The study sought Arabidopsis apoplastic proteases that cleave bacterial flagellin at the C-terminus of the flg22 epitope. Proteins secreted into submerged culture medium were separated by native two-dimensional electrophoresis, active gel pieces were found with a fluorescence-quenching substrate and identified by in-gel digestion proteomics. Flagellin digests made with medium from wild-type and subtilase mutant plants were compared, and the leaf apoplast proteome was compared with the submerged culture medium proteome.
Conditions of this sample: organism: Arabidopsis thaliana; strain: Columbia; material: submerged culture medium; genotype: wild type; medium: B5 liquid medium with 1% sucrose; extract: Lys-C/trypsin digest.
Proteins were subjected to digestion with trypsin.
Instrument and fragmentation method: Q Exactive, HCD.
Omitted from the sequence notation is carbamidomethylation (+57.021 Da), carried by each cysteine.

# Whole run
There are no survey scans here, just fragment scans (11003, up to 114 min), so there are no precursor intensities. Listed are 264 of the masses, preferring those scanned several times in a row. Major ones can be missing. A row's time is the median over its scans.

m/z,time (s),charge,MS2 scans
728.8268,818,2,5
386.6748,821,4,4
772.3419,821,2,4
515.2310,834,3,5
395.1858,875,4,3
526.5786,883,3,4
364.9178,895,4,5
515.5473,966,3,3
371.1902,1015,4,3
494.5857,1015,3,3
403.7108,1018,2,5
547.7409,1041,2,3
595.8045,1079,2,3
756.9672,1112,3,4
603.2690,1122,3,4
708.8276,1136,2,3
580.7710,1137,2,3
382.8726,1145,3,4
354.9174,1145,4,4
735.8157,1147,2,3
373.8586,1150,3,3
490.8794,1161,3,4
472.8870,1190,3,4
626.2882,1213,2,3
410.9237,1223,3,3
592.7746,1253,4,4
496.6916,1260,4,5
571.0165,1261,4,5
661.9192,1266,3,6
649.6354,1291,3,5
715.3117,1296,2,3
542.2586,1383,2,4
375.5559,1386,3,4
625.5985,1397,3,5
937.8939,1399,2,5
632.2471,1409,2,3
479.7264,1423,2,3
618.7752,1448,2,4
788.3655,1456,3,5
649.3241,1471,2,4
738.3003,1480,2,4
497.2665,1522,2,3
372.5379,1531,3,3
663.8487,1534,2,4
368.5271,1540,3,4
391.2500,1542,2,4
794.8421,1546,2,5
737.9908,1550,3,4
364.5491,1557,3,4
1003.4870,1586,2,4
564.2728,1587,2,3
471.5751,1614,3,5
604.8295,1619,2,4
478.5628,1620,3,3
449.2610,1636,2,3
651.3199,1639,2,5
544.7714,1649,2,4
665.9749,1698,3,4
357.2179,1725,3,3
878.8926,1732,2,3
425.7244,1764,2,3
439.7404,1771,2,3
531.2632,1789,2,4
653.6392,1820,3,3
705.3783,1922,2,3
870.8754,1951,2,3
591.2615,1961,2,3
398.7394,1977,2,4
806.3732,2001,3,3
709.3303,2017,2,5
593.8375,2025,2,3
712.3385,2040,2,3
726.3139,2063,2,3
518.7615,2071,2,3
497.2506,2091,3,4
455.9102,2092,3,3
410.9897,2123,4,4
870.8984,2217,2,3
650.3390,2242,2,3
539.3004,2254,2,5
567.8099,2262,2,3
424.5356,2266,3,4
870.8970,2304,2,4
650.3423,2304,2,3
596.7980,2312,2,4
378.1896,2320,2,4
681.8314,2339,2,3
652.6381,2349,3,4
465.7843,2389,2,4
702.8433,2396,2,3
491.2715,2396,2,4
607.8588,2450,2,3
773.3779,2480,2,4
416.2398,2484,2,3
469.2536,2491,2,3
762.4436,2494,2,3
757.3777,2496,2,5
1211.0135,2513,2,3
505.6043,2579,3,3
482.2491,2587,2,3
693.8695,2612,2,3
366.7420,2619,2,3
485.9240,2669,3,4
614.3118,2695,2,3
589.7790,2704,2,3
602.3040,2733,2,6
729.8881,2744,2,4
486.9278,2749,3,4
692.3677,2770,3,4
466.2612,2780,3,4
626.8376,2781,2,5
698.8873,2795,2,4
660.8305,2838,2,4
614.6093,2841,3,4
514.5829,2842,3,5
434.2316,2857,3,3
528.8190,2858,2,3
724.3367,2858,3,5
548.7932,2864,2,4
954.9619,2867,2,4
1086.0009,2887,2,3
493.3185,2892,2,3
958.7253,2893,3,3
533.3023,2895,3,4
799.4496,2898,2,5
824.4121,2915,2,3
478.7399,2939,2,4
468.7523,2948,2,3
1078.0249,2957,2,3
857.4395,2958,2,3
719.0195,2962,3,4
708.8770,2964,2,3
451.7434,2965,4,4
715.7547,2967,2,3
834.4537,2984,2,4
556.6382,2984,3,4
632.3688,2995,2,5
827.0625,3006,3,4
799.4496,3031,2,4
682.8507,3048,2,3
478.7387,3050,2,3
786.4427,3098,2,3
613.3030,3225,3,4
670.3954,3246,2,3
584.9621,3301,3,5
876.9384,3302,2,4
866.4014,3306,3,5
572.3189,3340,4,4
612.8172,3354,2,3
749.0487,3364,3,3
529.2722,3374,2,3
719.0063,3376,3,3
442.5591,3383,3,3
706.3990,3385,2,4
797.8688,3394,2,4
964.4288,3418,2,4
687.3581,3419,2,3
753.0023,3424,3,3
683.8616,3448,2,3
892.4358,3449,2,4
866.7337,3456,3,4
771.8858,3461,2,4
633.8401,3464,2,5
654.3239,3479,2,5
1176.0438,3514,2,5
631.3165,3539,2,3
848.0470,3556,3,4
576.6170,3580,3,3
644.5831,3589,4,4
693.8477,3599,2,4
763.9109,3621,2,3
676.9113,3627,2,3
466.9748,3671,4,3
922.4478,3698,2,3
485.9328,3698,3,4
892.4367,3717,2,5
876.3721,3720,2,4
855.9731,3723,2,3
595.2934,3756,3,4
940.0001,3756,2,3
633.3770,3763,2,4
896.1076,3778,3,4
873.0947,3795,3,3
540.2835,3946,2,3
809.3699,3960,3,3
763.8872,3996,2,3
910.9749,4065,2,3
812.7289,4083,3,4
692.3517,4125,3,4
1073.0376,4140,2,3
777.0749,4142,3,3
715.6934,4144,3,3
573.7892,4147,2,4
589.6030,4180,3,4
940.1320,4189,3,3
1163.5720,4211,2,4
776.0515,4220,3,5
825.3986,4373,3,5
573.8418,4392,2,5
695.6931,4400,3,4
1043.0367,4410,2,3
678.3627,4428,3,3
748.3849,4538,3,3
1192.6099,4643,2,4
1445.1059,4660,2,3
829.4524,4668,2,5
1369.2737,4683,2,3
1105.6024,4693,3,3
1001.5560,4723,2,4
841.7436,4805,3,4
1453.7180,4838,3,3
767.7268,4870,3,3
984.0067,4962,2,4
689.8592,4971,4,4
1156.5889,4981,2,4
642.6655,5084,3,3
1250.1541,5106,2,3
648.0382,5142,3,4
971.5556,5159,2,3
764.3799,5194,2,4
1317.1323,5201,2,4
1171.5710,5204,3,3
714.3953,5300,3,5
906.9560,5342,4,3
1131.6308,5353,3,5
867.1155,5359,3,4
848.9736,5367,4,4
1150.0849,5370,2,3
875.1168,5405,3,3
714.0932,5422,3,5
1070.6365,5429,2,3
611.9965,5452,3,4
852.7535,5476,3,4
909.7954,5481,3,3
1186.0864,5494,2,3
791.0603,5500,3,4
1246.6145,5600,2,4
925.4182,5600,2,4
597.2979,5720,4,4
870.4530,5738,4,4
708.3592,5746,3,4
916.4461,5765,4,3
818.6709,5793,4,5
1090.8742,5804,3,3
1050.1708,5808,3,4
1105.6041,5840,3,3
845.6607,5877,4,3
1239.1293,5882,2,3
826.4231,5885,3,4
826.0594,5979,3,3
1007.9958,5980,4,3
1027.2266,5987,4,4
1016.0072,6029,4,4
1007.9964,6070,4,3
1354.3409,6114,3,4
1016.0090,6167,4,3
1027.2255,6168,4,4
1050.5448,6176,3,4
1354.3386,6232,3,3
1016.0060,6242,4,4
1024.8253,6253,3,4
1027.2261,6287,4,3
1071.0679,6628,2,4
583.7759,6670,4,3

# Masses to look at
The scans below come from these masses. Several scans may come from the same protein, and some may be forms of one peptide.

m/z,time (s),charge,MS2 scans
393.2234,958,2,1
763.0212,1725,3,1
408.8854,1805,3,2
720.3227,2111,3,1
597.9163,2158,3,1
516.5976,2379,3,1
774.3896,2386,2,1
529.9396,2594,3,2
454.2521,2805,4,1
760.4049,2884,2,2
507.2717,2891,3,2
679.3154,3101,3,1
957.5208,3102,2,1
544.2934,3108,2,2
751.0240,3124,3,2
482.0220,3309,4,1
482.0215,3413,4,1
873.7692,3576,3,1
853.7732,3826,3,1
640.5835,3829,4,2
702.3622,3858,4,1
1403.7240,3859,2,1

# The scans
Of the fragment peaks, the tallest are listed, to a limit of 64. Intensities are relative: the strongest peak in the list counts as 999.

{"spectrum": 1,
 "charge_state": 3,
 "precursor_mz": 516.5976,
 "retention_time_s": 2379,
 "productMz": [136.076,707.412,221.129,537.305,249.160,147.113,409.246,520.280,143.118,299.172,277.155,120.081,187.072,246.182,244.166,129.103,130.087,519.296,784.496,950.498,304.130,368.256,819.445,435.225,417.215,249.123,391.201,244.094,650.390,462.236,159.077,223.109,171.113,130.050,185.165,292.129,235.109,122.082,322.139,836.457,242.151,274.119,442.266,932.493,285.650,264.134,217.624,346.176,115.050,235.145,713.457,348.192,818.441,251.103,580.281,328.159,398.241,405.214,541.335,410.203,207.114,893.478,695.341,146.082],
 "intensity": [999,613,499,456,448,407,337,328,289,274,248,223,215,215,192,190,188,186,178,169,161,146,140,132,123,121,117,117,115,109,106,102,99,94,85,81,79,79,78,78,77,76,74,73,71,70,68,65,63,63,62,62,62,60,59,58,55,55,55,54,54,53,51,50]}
Peaks accounted for: 115.050: int GG, 129.103: y1-H2O, 130.087: y1-NH3, 136.076: Y immonium, 143.118: int GI-CO, 147.113: y1, 159.077: int AS, 171.113: int GI, 187.072: int GE, 207.114: int YA-CO, 223.109: int SY-CO, 235.109: int YA, 242.151: int IQ, 244.094: int GGE, 246.182: y2, 249.160: a2, 251.103: int SY, 264.134: int QY-CO, 277.155: b2, 292.129: int QY, 299.172: int GIQ, 304.130: int YAS-H2O, 322.139: int YAS, 348.192: b3, 391.201: int QYV, 405.214: int IQY, 409.246: y3, 417.215: b4-H2O, 435.225: b4, 462.236: int GIQY, 519.296: y4-H2O, 520.280: y4-NH3, 537.305: y4, 580.281: b5-H2O, 650.390: y5, 707.412: y6, 818.441: y7-H2O, 836.457: y7, 893.478: y8, 932.493: y9-H2O, 950.498: y9
Top candidate: IYASYGGEGIQYVK
Probability correct: 0.99

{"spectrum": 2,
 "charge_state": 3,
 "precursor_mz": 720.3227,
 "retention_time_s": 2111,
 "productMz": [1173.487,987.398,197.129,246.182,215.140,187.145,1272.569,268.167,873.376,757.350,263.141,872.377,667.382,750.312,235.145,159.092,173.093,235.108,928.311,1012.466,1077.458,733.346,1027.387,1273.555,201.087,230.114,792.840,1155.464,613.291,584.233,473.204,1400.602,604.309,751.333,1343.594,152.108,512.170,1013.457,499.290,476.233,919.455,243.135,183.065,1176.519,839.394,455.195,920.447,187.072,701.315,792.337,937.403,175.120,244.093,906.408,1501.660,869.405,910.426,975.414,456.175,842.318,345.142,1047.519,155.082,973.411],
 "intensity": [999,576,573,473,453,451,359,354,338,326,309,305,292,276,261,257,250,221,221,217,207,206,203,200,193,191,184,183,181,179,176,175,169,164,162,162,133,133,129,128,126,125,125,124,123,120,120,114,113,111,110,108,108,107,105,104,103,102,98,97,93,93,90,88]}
Peaks accounted for: 155.082: int TA-H2O, 159.092: W immonium, 173.093: int TA, 187.072: int EG, 187.145: a2, 197.129: b2-H2O, 201.087: int AE, 215.140: b2, 230.114: int TGA, 244.093: int EGG, 246.182: y2, 268.167: b3-H2O, 345.142: int GGET, 476.233: y4, 613.291: y5, 751.333: y14²⁺, 757.350: y7, 869.405: b10-H2O, 872.377: y8, 873.376: y8+i, 937.403: y18²⁺, 987.398: y9, 1155.464: y10-H2O, 1173.487: y10, 1272.569: y11, 1343.594: y12, 1400.602: y13, 1501.660: y14
Top candidate: LTAEGGETGAVWDDGSHDDVK
Probability correct: 0.99

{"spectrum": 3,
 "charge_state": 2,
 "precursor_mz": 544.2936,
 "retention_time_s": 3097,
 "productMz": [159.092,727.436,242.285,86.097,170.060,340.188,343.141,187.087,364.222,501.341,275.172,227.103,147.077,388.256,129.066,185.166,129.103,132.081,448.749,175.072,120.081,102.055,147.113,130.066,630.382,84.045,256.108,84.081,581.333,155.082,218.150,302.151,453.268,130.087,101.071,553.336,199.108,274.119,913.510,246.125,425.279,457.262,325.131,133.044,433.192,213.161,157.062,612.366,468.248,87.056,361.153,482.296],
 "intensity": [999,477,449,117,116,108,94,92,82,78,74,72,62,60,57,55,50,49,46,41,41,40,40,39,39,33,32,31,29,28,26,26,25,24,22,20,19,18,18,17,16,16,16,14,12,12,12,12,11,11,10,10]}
Peaks accounted for: 84.045: E-H2O immonium, 84.081: K-NH3 immonium, 86.097: L/I immonium, 101.071: int GA-CO, 102.055: E immonium, 129.066: int GA, 129.103: y1-H2O, 130.087: y1-NH3, 147.077: a2, 147.113: y1, 157.062: b2-H2O, 159.092: W immonium, 175.072: b2, 199.108: int PE-CO, 218.150: y2, 227.103: int PE, 246.125: int SW-CO, 256.108: int SW-H2O, 274.119: int SW, 275.172: y3, 340.188: int PEL, 343.141: b3-H2O, 361.153: b3, 364.222: y7²⁺, 388.256: y4, 448.749: y8-NH3²⁺, 453.268: int PELL, 457.262: y8²⁺, 501.341: y5, 581.333: int PELLGA, 630.382: y6, 727.436: y7, 913.510: y8
Top candidate: SSWPELLGAK
Probability correct: 0.99

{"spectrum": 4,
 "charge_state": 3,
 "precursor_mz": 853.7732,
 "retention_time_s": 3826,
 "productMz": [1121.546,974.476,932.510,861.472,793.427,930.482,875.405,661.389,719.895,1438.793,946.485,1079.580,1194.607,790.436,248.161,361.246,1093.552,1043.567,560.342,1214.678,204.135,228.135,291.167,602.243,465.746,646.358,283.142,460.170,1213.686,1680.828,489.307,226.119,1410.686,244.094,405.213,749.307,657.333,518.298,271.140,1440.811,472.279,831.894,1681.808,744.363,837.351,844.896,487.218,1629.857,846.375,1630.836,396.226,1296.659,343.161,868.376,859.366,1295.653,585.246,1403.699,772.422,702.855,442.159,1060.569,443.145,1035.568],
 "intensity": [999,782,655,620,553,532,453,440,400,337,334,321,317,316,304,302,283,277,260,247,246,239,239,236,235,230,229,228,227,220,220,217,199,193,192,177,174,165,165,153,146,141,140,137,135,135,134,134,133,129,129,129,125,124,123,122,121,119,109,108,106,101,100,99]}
Peaks accounted for: 204.135: y2, 226.119: int PQ, 228.135: int LN, 283.142: int PQG, 291.167: y3, 396.226: int PQGL, 405.213: y4, 465.746: y8²⁺, 518.298: y5, 646.358: y6, 657.333: b6, 719.895: y13²⁺, 744.363: b7, 793.427: y7, 875.405: b8, 930.482: y8, 946.485: a9, 974.476: b9, 1043.567: y9, 1093.552: a10, 1121.546: b10, 1213.686: y11, 1403.699: b13, 1438.793: y13, 1629.857: b15
Top candidate: TLNRGDSMVFPQGLLHFQLNSGK
Probability correct: 0.99

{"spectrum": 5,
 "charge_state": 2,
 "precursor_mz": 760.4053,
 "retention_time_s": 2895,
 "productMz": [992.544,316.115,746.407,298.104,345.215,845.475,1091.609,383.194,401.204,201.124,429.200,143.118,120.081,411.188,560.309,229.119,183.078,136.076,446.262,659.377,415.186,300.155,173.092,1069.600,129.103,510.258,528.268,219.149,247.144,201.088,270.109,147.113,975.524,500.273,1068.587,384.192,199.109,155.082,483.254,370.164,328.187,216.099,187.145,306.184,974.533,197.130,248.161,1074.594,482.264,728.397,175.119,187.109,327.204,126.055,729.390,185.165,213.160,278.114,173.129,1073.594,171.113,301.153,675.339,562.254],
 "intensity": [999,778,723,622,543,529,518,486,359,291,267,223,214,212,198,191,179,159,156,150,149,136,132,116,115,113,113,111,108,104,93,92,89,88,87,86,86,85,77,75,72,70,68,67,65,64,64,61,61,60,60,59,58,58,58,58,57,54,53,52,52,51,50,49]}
Peaks accounted for: 120.081: F immonium, 129.103: y1-H2O, 147.113: y1, 171.113: int TP-CO, 173.092: a2, 183.078: b2-H2O, 185.165: int IV-CO, 187.109: int VS, 199.109: int TP, 201.088: b2, 201.124: int DI-CO, 213.160: int IV, 216.099: int NT, 219.149: int VF-CO, 229.119: int DI, 247.144: int VF, 248.161: y2, 298.104: b3-H2O, 300.155: int ADI, 301.153: int SVN, 316.115: b3, 327.204: y3-H2O, 328.187: y3-NH3, 345.215: y3, 401.204: a4, 411.188: b4-H2O, 429.200: b4, 446.262: y4, 500.273: a5, 510.258: b5-H2O, 528.268: b5, 560.309: y5, 659.377: y6, 675.339: b6, 728.397: y7-H2O, 746.407: y7, 845.475: y8, 974.533: y9-H2O, 975.524: y9-NH3, 992.544: y9, 1073.594: y10-H2O, 1074.594: y10-NH3, 1091.609: y10
Top candidate: EADIVFVSVNTPTK
Probability correct: 0.99

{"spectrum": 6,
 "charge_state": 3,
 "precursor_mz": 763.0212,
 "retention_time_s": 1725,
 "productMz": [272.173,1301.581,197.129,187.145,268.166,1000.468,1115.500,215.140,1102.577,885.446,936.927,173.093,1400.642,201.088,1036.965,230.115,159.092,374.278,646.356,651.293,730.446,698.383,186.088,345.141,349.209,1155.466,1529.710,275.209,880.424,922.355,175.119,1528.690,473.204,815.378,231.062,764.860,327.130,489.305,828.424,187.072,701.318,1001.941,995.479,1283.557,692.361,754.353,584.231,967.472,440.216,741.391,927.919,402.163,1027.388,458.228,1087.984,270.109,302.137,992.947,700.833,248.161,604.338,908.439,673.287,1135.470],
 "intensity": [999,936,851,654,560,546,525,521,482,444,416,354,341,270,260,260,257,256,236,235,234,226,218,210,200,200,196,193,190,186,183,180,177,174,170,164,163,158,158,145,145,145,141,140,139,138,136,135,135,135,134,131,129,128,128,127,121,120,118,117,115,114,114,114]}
Against scan 2, this peptide measures about 128.10 Da heavier. Recurring here: that scan's b2. Moved by the same mass: that scan's y2 to 374.278 (y3 here), y4 to 604.338 (y5 here), y5 to 741.391 (y6 here), y7 to 885.446 (y8 here), y8 to 1000.468 (y9 here).
Peaks accounted for: 159.092: W immonium, 173.093: int TA, 187.072: int EG, 187.145: a2, 197.129: b2-H2O, 201.088: int AE, 215.140: b2, 230.115: int TGA, 231.062: int DD, 268.166: b3-H2O, 275.209: y2, 302.137: int TAE, 345.141: int GGET, 374.278: y3, 458.228: int DDVK, 489.305: y4, 604.338: y5, 651.293: y11²⁺, 700.833: y12²⁺, 741.391: y6, 764.860: y14²⁺, 815.378: y15²⁺, 828.424: y7, 885.446: y8, 927.919: y18-H2O²⁺, 936.927: y18²⁺, 1000.468: y9, 1036.965: y20²⁺, 1115.500: y10, 1283.557: y11-H2O, 1301.581: y11, 1400.642: y12
Top candidate: LTAEGGETGAVWDDGSHDDVKK
Probability correct: 0.99

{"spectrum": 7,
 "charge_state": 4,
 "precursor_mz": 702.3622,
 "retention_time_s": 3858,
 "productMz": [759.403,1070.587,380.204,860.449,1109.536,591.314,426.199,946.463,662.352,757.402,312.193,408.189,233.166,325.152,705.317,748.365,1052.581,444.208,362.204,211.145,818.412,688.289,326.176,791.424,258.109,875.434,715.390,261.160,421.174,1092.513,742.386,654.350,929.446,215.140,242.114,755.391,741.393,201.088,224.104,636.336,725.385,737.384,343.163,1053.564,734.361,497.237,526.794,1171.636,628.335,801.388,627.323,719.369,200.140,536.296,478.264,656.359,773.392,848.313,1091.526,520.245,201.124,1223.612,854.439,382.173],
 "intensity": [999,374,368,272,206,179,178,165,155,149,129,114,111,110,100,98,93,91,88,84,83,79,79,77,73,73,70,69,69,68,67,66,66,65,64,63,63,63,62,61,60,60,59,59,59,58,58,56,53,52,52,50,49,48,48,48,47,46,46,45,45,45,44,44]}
Peaks accounted for: 211.145: int PL, 215.140: int LT, 224.104: int PSG-H2O, 242.114: int PSG, 258.109: b3, 312.193: int TPL, 343.163: int PSGT, 362.204: y3, 380.204: y7²⁺, 421.174: b4, 444.208: int PSGTT, 478.264: y9-H2O²⁺, 520.245: b5, 526.794: y10-H2O²⁺, 591.314: y5, 628.335: y12-NH3²⁺, 656.359: y13-H2O²⁺, 662.352: y6, 688.289: b7-NH3, 705.317: b7, 741.393: y7-H2O, 742.386: y7-NH3, 757.402: y15²⁺, 759.403: y7, 801.388: b8-NH3, 818.412: b8, 860.449: y8, 875.434: b9, 929.446: b10-NH3, 946.463: b10, 1052.581: y10-H2O, 1053.564: y10-NH3, 1070.587: y10, 1091.526: b11-H2O, 1092.513: b11-NH3, 1109.536: b11, 1171.636: y11
Top candidate: AGEYVNAIGAYLAPSGTTPLTPATQSQK
Probability correct: 0.99

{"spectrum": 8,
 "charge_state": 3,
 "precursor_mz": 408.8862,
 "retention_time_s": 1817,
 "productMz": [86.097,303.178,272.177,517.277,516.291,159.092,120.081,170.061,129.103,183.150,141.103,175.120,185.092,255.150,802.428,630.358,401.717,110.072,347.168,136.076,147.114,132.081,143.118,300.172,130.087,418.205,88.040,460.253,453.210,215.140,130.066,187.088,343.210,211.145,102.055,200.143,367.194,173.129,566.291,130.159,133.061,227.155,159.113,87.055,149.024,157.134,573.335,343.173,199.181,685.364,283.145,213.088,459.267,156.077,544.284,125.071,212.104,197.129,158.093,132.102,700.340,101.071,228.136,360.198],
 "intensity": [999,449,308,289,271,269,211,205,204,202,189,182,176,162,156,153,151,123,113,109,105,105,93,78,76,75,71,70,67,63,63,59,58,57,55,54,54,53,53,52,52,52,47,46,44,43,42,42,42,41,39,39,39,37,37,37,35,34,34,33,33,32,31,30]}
Peaks accounted for: 86.097: L/I immonium, 88.040: a1, 102.055: E immonium, 129.103: y1-H2O, 130.087: y1-NH3, 147.114: y1, 185.092: a2, 200.143: y3-NH3²⁺, 213.088: b2, 401.717: y6²⁺, 802.428: y6
Top candidate: DPPIPECLRK
Probability correct: 0.85

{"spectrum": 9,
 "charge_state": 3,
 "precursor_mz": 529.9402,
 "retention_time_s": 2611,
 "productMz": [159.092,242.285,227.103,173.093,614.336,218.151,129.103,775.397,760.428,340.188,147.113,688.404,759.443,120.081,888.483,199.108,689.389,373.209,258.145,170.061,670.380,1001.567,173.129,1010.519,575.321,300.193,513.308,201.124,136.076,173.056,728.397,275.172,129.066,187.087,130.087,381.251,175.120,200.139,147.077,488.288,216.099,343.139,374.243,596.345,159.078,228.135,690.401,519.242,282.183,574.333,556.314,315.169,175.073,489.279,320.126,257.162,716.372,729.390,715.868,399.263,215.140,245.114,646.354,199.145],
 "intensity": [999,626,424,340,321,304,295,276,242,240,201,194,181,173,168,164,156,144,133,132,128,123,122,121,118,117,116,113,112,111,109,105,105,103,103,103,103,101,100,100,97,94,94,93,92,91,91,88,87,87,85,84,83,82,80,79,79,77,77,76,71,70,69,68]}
Compared with scan 3, this peptide measures about 500.23 Da heavier. Shared peaks include that scan's b2, y1 and y2. Moved by the same mass, divided by the ion's charge: that scan's y3 to 775.397 (y8 here), y4 to 888.483 (y9 here), y5 to 1001.567 (y10 here), y7²⁺ to 614.336 (y12²⁺ here).
Peaks accounted for: 129.103: y1-H2O, 130.087: y1-NH3, 147.077: a2, 147.113: y1, 159.092: W immonium, 175.073: b2, 200.139: y2-H2O, 201.124: y2-NH3, 218.151: y2, 257.162: int GAK, 315.169: y3-H2O, 340.188: int PEL, 343.139: b3-H2O, 519.242: y5, 614.336: y12²⁺, 775.397: y8, 888.483: y9, 1001.567: y10
Top candidate: SSWPELLGAKGEDAK
Probability correct: 0.99

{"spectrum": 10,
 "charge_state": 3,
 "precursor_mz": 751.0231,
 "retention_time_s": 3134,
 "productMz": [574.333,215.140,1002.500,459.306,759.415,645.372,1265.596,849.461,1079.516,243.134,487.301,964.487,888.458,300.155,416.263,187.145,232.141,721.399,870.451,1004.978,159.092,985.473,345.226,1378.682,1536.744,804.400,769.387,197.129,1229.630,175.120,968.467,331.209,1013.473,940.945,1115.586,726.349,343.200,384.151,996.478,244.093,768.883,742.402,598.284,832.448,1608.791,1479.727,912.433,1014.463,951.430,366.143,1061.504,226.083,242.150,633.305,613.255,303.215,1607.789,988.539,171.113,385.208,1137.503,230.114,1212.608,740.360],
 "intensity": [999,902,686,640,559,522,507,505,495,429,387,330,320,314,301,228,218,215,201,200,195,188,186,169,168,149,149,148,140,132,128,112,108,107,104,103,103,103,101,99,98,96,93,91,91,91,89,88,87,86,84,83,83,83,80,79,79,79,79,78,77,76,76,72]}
Peaks accounted for: 159.092: W immonium, 215.140: a2, 230.114: int AGT, 243.134: b2, 244.093: int DGA, 300.155: b3, 303.215: y2, 343.200: int AGTL, 459.306: y4, 574.333: y5, 633.305: y11²⁺, 721.399: y6, 740.360: y13²⁺, 768.883: y14²⁺, 769.387: y14²⁺+i, 804.400: y15²⁺, 849.461: y8, 912.433: y17²⁺, 940.945: y18²⁺, 964.487: y9, 968.467: b11-H2O, 1004.978: y20²⁺, 1061.504: y10-H2O, 1079.516: y10, 1265.596: y11, 1378.682: y12, 1479.727: y13, 1536.744: y14, 1607.789: y15, 1608.791: y15+i
Top candidate: LEGAGSEAGTLWDDGAFDGVRK
Probability correct: 0.99

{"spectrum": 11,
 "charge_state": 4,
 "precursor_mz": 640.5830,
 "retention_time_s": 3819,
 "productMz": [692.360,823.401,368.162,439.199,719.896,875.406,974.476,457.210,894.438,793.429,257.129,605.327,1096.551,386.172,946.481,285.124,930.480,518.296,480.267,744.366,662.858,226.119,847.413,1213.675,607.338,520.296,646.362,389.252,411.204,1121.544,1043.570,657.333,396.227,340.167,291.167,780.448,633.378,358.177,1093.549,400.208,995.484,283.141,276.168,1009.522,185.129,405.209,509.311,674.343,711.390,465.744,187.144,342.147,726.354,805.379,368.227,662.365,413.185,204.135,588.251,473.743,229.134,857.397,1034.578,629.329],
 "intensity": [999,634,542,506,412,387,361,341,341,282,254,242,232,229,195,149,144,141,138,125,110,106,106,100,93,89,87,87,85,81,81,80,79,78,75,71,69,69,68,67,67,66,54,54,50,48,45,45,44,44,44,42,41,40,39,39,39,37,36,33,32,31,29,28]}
Same neutral mass as scan 4, at another charge and at about the same time. Shared peaks include scan 4's y5, y6, y7, y8, y8²⁺, y9, y11 and y13²⁺.
Peaks accounted for: 187.144: a2, 204.135: y2, 226.119: int PQ, 283.141: int PQG, 291.167: y3, 396.227: int PQGL, 405.209: y4, 465.744: y8²⁺, 480.267: y13³⁺, 509.311: int PQGLL, 518.296: y5, 607.338: y11²⁺, 629.329: y6-NH3, 646.362: y6, 657.333: b6, 662.365: y12-H2O²⁺, 662.858: y12-NH3²⁺, 692.360: y19³⁺, 711.390: y13-NH3²⁺, 719.896: y13²⁺, 726.354: b7-H2O, 744.366: b7, 793.429: y7, 847.413: a8, 857.397: b8-H2O, 875.406: b8, 930.480: y8, 946.481: a9, 974.476: b9, 1009.522: y18²⁺, 1043.570: y9, 1093.549: a10, 1121.544: b10, 1213.675: y11
Top candidate: TLNRGDSMVFPQGLLHFQLNSGK
Probability correct: 0.99

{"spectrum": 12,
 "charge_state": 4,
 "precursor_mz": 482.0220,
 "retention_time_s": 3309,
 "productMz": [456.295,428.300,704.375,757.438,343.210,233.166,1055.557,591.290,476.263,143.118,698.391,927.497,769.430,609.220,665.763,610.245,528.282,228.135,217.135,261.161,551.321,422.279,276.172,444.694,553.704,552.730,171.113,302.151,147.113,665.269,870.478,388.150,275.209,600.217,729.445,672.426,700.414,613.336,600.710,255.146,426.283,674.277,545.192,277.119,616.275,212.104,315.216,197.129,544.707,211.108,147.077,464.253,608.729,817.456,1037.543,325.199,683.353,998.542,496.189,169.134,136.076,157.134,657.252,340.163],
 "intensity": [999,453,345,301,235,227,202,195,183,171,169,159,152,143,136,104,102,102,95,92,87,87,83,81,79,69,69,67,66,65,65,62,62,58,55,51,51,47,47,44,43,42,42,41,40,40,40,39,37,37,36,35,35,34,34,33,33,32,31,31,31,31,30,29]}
Peaks accounted for: 143.118: int GI-CO, 147.113: y1, 171.113: int GI, 228.135: int GIG, 275.209: y2, 276.172: int FK, 277.119: int FE, 302.151: int PFG, 315.216: a3, 325.199: b3-H2O, 343.210: b3, 422.279: y3, 428.300: a4, 456.295: b4, 464.253: y8²⁺, 528.282: y10²⁺, 551.321: y4, 613.336: y12²⁺, 672.426: a6, 698.391: y5, 700.414: b6, 729.445: a7, 757.438: b7, 769.430: y6, 870.478: y7, 927.497: y8, 998.542: y9, 1037.543: y10-H2O, 1055.557: y10
Top candidate: RVSIPFGIGAGTAFEFKK
Probability correct: 0.99

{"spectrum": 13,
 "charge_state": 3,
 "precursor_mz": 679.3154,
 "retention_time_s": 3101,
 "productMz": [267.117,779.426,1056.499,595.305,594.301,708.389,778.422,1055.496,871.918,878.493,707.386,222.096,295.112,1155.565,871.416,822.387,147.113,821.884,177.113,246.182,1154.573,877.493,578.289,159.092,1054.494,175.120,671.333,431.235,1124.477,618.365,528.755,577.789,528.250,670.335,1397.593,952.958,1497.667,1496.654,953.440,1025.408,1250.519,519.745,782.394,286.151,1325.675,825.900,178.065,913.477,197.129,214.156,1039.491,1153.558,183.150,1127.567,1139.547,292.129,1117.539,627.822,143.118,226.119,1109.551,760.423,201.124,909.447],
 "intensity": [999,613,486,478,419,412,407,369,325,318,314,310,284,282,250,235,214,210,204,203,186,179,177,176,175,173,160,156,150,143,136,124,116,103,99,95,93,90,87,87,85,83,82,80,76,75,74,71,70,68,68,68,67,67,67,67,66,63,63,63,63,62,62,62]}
Peaks accounted for: 147.113: y1, 159.092: W immonium, 246.182: y2, 267.117: a2, 295.112: b2, 618.365: y5, 821.884: y13²⁺, 822.387: y13²⁺+i, 871.416: y14²⁺, 871.918: y14²⁺+i, 952.958: y15²⁺, 1139.547: y9
Top candidate: MYVTMDRYENDWSVVK
Probability correct: 0.90

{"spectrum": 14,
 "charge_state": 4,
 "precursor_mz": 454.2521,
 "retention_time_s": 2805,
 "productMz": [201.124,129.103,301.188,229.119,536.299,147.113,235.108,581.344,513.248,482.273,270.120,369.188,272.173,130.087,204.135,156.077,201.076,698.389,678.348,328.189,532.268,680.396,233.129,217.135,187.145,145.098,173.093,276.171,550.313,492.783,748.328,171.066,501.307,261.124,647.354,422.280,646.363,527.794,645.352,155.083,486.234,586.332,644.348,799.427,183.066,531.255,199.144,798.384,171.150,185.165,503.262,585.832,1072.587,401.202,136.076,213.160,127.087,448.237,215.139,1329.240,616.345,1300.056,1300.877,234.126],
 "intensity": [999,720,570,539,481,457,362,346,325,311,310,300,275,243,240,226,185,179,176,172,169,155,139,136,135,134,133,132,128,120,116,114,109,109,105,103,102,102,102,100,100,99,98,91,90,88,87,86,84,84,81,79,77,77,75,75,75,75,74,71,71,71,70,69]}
Peaks accounted for: 129.103: y1-H2O, 130.087: y1-NH3, 145.098: a2, 147.113: y1, 155.083: b2-H2O, 173.093: b2, 422.280: y3, 492.783: y8²⁺, 503.262: a6, 513.248: b6-H2O, 531.255: b6, 536.299: y9²⁺, 585.832: y10²⁺, 586.332: y10²⁺+i, 616.345: a7, 644.348: b7, 698.389: y5
Top candidate: TAGPFGIVSGTKFEFKK
Probability correct: 0.99

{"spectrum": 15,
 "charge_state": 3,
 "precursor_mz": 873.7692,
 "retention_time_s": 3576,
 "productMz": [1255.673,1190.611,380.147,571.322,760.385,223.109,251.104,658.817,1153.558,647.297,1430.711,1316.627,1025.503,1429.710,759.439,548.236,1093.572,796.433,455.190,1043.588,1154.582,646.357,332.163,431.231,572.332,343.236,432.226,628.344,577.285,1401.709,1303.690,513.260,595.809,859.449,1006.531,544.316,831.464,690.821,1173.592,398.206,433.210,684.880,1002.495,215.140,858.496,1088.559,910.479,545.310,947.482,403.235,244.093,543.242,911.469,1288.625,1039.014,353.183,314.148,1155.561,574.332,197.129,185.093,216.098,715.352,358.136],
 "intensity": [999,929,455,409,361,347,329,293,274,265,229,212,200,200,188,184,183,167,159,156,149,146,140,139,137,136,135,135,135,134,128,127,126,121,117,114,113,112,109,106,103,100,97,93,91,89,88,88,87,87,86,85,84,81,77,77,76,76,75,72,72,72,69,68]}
Peaks accounted for: 185.093: int PS, 197.129: b2-H2O, 215.140: b2, 216.098: int DQ-CO, 244.093: int DQ, 314.148: int PSF-H2O, 332.163: int PSF, 358.136: int NDQ, 431.231: int PSFV, 433.210: y4, 455.190: int PGAND, 513.260: b10²⁺, 544.316: int PSFVI, 548.236: y5, 571.322: b5, 577.285: b11²⁺, 595.809: y11²⁺, 647.297: y6, 658.817: b12²⁺, 715.352: b13²⁺, 760.385: y7, 796.433: b8, 859.449: y8, 910.479: b9, 1006.531: y9, 1025.503: b10, 1153.558: b11, 1173.592: y11-NH3, 1190.611: y11, 1288.625: a12, 1303.690: y12, 1316.627: b12, 1401.709: a13, 1429.710: b13, 1430.711: b13+i
Top candidate: TLRAEPGANDQYLPSFVIVDDNGK
Probability correct: 0.99

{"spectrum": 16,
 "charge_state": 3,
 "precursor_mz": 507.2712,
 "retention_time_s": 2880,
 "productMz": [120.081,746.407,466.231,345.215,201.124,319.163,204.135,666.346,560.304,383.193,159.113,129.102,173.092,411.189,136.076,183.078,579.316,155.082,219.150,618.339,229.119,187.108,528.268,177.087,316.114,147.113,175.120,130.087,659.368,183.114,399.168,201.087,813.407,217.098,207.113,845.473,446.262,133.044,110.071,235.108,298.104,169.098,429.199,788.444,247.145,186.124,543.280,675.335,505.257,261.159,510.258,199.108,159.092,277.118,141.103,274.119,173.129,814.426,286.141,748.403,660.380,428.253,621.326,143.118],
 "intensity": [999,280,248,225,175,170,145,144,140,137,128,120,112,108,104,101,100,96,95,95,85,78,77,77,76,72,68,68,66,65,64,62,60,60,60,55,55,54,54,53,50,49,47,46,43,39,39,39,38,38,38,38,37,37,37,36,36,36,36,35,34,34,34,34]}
The same neutral mass as scan 5, at another charge and at about the same time. The peaks in common include scan 5's b6, y1, y3, y4, y5, y6, y7 and y8.
Peaks accounted for: 120.081: F immonium, 129.102: y1-H2O, 130.087: y1-NH3, 147.113: y1, 159.113: int VS-CO, 169.098: int VS-H2O, 173.092: a2, 183.078: b2-H2O, 187.108: int VS, 199.108: int TP, 201.087: b2, 201.124: int DI-CO, 219.150: int VF-CO, 229.119: int DI, 247.145: int VF, 298.104: b3-H2O, 316.114: b3, 345.215: y3, 411.189: b4-H2O, 428.253: y4-H2O, 429.199: b4, 446.262: y4, 510.258: b5-H2O, 528.268: b5, 543.280: y5-NH3, 560.304: y5, 659.368: y6, 675.335: b6, 746.407: y7, 845.473: y8
Top candidate: EADIVFVSVNTPTK
Probability correct: 0.99

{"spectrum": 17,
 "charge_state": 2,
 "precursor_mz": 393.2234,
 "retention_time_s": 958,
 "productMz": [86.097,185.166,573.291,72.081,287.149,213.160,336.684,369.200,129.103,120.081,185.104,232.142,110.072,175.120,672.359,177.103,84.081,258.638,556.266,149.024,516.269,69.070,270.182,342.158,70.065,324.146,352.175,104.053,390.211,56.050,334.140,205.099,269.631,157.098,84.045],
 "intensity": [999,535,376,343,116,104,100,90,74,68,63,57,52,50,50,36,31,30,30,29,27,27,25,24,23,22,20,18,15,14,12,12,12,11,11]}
Peaks accounted for: 72.081: V immonium, 86.097: L/I immonium, 110.072: H immonium, 120.081: F immonium, 129.103: int VG-CO, 157.098: int VG, 175.120: y1, 177.103: int GF-CO, 185.166: a2, 205.099: int GF, 213.160: b2, 232.142: y2, 258.638: y4²⁺, 270.182: b3, 287.149: y5²⁺, 336.684: y6²⁺, 342.158: int GFH, 352.175: y3-NH3, 369.200: y3, 516.269: y4, 556.266: y5-NH3, 573.291: y5, 672.359: y6
Top candidate: IVGFHGR
Probability correct: 0.70
Close rivals: LVGFHGR - 0.25

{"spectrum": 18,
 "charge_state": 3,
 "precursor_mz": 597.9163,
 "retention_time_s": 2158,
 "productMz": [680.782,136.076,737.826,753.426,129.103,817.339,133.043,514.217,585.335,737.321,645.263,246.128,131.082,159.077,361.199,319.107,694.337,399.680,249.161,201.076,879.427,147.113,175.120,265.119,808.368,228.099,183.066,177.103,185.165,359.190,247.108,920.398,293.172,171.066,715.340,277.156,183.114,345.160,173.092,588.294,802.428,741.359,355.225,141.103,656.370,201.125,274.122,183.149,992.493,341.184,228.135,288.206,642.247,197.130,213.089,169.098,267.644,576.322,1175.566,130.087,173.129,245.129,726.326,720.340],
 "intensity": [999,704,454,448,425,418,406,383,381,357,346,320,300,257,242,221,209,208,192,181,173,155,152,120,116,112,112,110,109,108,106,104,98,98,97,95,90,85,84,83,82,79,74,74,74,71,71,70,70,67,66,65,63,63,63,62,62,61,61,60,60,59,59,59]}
Peaks accounted for: 131.082: a2, 133.043: C(cam) immonium, 159.077: b2, 175.120: y1, 319.107: b3, 345.160: int ACL, 399.680: y5²⁺, 514.217: y7²⁺, 642.247: y4, 645.263: y9²⁺, 680.782: y10²⁺, 737.321: y11²⁺, 737.826: y11²⁺+i, 817.339: y12²⁺
Top candidate: SACLAFDNDRFCCR
Probability correct: 0.99

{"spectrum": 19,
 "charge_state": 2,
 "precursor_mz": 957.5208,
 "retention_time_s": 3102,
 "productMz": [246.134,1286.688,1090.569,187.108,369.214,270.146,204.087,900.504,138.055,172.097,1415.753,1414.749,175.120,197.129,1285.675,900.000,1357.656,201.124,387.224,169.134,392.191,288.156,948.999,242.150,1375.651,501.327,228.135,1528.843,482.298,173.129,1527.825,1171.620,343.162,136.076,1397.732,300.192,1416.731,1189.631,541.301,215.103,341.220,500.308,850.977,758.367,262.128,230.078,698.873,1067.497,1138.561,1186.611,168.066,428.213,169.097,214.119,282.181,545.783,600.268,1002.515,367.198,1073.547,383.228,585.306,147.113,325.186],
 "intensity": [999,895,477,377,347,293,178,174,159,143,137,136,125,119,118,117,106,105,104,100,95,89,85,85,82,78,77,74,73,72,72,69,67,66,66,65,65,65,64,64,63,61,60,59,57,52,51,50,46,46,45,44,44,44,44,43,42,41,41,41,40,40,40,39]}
Peaks accounted for: 136.076: Y immonium, 169.097: int SV-H2O, 169.134: int PV-CO, 173.129: a2, 175.120: y1, 187.108: int SV, 197.129: int PV, 201.124: b2, 228.135: int NL, 242.150: int IQ, 270.146: b3-H2O, 282.181: int LSV-H2O, 288.156: b3, 300.192: int LSV, 325.186: int QPV, 341.220: int VIQ, 369.214: b4-H2O, 387.224: b4, 482.298: b5-H2O, 500.308: b5, 545.783: y10²⁺, 585.306: int PVPYQ, 698.873: y13-H2O²⁺, 1073.547: y10-NH3, 1090.569: y10, 1171.620: y11-H2O, 1189.631: y11, 1286.688: y12, 1397.732: y13-NH3, 1414.749: y13, 1415.753: y13+i, 1527.825: y14
Top candidate: SLSVIQPVPYQTAAGNLR
Probability correct: 0.90

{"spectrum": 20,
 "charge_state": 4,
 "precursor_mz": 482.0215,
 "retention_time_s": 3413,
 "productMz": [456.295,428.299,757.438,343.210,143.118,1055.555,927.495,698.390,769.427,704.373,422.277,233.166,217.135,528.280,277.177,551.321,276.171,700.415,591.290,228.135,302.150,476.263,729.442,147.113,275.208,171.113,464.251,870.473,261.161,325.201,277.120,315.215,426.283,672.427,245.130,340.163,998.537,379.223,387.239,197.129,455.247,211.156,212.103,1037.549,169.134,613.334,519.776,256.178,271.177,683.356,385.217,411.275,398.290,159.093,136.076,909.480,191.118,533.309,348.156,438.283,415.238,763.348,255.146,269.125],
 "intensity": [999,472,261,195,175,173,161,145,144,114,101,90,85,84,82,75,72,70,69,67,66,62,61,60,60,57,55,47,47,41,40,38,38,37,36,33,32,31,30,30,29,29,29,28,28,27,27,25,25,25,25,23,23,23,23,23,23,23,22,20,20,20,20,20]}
The same precursor as scan 12, but 2 min later. Recurring here: that scan's y6, y7, y8, y8²⁺, y9, y10, y10²⁺ and y12²⁺.
Peaks accounted for: 143.118: int GI-CO, 147.113: y1, 171.113: int GI, 217.135: int PF-CO, 228.135: int GIG, 245.130: int PF, 256.178: b2, 275.208: y2, 276.171: int FK, 277.120: int FE, 277.177: b5²⁺, 302.150: int PFG, 315.215: a3, 325.201: b3-H2O, 343.210: b3, 348.156: int AFE, 379.223: b7²⁺, 385.217: y6²⁺, 415.238: int IPFG, 422.277: y3, 428.299: a4, 438.283: b4-H2O, 455.247: y8-H2O²⁺, 456.295: b4, 464.251: y8²⁺, 528.280: y10²⁺, 533.309: y4-H2O, 551.321: y4, 613.334: y12²⁺, 698.390: y5, 700.415: b6, 729.442: a7, 757.438: b7, 769.427: y6, 870.473: y7, 909.480: y8-H2O, 927.495: y8, 998.537: y9, 1037.549: y10-H2O, 1055.555: y10
Top candidate: RVSIPFGIGAGTAFEFKK
Probability correct: 0.99

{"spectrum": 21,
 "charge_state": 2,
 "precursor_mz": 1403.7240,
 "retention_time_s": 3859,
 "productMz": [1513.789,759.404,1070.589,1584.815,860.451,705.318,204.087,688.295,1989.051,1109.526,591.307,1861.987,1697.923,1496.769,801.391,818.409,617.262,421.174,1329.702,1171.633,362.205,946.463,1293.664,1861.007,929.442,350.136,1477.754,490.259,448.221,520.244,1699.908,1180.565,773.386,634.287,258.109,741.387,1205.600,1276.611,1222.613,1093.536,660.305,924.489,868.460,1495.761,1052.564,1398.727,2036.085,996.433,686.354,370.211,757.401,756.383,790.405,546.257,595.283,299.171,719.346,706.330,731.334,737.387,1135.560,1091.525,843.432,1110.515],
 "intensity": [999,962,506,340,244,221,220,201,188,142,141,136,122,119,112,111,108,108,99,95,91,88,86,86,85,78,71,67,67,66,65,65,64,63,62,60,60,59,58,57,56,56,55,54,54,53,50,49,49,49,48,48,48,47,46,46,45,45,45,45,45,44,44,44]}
The same neutral mass as scan 7, at another charge and at about the same time. The peaks in common include scan 7's b11, y3, y5, y7, y8, y10, y11 and y15²⁺.
Peaks accounted for: 258.109: b3, 299.171: int NAI, 350.136: int GEY, 362.205: y3, 421.174: b4, 448.221: int YVNA, 490.259: y4, 520.244: b5, 591.307: y5, 617.262: b6-NH3, 634.287: b6, 688.295: b7-NH3, 705.318: b7, 741.387: y7-H2O, 757.401: y15²⁺, 759.404: y7, 801.391: b8-NH3, 818.409: b8, 843.432: y8-NH3, 860.451: y8, 929.442: b10-NH3, 946.463: b10, 1052.564: y10-H2O, 1070.589: y10, 1091.525: b11-H2O, 1109.526: b11, 1171.633: y11, 1205.600: b12-NH3, 1222.613: b12, 1276.611: b13-NH3, 1293.664: b13, 1329.702: y13, 1398.727: y14-H2O, 1477.754: b15, 1495.761: y15-H2O, 1496.769: y15-NH3, 1513.789: y15, 1584.815: y16, 1697.923: y17, 1861.007: y18, 1989.051: y20
Top candidate: AGEYVNAIGAYLAPSGTTPLTPATQSQK
Probability correct: 0.90

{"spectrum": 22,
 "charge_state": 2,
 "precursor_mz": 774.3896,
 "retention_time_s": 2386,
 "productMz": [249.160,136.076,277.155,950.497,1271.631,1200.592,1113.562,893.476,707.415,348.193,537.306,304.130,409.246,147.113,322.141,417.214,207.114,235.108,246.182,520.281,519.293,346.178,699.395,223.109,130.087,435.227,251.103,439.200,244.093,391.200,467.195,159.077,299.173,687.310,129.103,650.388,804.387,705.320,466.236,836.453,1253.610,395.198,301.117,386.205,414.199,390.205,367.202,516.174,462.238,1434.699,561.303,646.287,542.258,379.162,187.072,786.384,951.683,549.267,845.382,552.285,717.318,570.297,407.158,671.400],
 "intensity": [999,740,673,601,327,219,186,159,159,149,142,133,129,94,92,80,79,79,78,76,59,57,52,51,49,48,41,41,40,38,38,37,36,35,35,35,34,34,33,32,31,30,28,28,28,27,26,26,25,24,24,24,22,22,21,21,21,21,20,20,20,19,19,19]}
The same neutral mass as scan 1, at another charge and at about the same time. The peaks in common include scan 1's y2, y3, y4, y5, y6, y7, y8 and y9.
Peaks accounted for: 129.103: y1-H2O, 130.087: y1-NH3, 136.076: Y immonium, 147.113: y1, 159.077: int AS, 187.072: int GE, 207.114: int YA-CO, 223.109: int SY-CO, 235.108: int YA, 244.093: int GGE, 246.182: y2, 249.160: a2, 251.103: int SY, 277.155: b2, 299.173: int GIQ, 301.117: int GGEG, 304.130: int YAS-H2O, 322.141: int YAS, 348.193: b3, 379.162: int ASYG, 391.200: int QYV, 407.158: int YGGE, 409.246: y3, 417.214: b4-H2O, 435.227: b4, 462.238: int GIQY, 519.293: y4-H2O, 520.281: y4-NH3, 537.306: y4, 650.388: y5, 707.415: y6, 836.453: y7, 893.476: y8, 950.497: y9, 1113.562: y10, 1200.592: y11, 1253.610: y12-H2O, 1271.631: y12, 1434.699: y13
Top candidate: IYASYGGEGIQYVK
Probability correct: 0.99

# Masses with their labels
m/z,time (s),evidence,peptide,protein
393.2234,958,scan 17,IVGFHGR (I or L uncertain),JAL34 (or a close relative)
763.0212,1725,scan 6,LTAEGGETGAVWDDGSHDDVKK,JAL34
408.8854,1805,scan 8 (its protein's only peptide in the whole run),DPPIPECLRK,At2g25510/F13B15.17 (Q9SKJ8) (rests on one peptide)
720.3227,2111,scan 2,LTAEGGETGAVWDDGSHDDVK,JAL34
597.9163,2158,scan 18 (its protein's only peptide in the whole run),SACLAFDNDRFCCR,hypothetical protein (A0A7G2FEN9) (rests on one peptide)
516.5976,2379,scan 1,IYASYGGEGIQYVK,JAL34
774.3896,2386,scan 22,IYASYGGEGIQYVK,JAL34
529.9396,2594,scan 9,SSWPELLGAKGEDAK,UPI
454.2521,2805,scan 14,TAGPFGIVSGTKFEFKK,JAL34
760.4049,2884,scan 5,EADIVFVSVNTPTK,UGD4 (or a close relative)
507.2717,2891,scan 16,EADIVFVSVNTPTK,UGD4 (or a close relative)
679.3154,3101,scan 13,MYVTMDRYENDWSVVK,PGM2
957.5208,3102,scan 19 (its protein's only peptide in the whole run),SLSVIQPVPYQTAAGNLR,Sialidase domain-containing protein (Q9FHH3) (rests on one peptide)
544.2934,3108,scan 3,SSWPELLGAK,UPI
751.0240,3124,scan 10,LEGAGSEAGTLWDDGAFDGVRK,JAL34
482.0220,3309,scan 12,RVSIPFGIGAGTAFEFKK,JAL34
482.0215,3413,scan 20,RVSIPFGIGAGTAFEFKK,JAL34
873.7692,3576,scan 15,TLRAEPGANDQYLPSFVIVDDNGK,PGM2
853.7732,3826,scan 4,TLNRGDSMVFPQGLLHFQLNSGK,GER3
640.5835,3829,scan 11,TLNRGDSMVFPQGLLHFQLNSGK,GER3
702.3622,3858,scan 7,AGEYVNAIGAYLAPSGTTPLTPATQSQK,JAL34
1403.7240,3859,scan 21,AGEYVNAIGAYLAPSGTTPLTPATQSQK,JAL34

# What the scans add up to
- Scans 1, 2, 6, 7, 10, 12, 14, 17, 20, 21 and 22: 8 peptides of Jacalin-related lectin 34 (JAL34, O04310, Arabidopsis thaliana). These scans cover residues 279-292, 409-430, 507-523, 535-584, 660-677 and 682-688 of its 705 residues. 1 of the peptides could also come from a close relative.
- Scans 3 and 9: 2 peptides of Serine protease inhibitor, potato inhibitor I-type family protein (UPI, F4K627, Arabidopsis thaliana). These scans cover residues 38-52 of its 99 residues.
- Scans 13 and 15: 2 peptides of Probable 2,3-bisphosphoglycerate-independent phosphoglycerate mutase 2 (PGM2, Q9M9K1, Arabidopsis thaliana). These scans cover residues 208-223 and 247-270 of its 560 residues.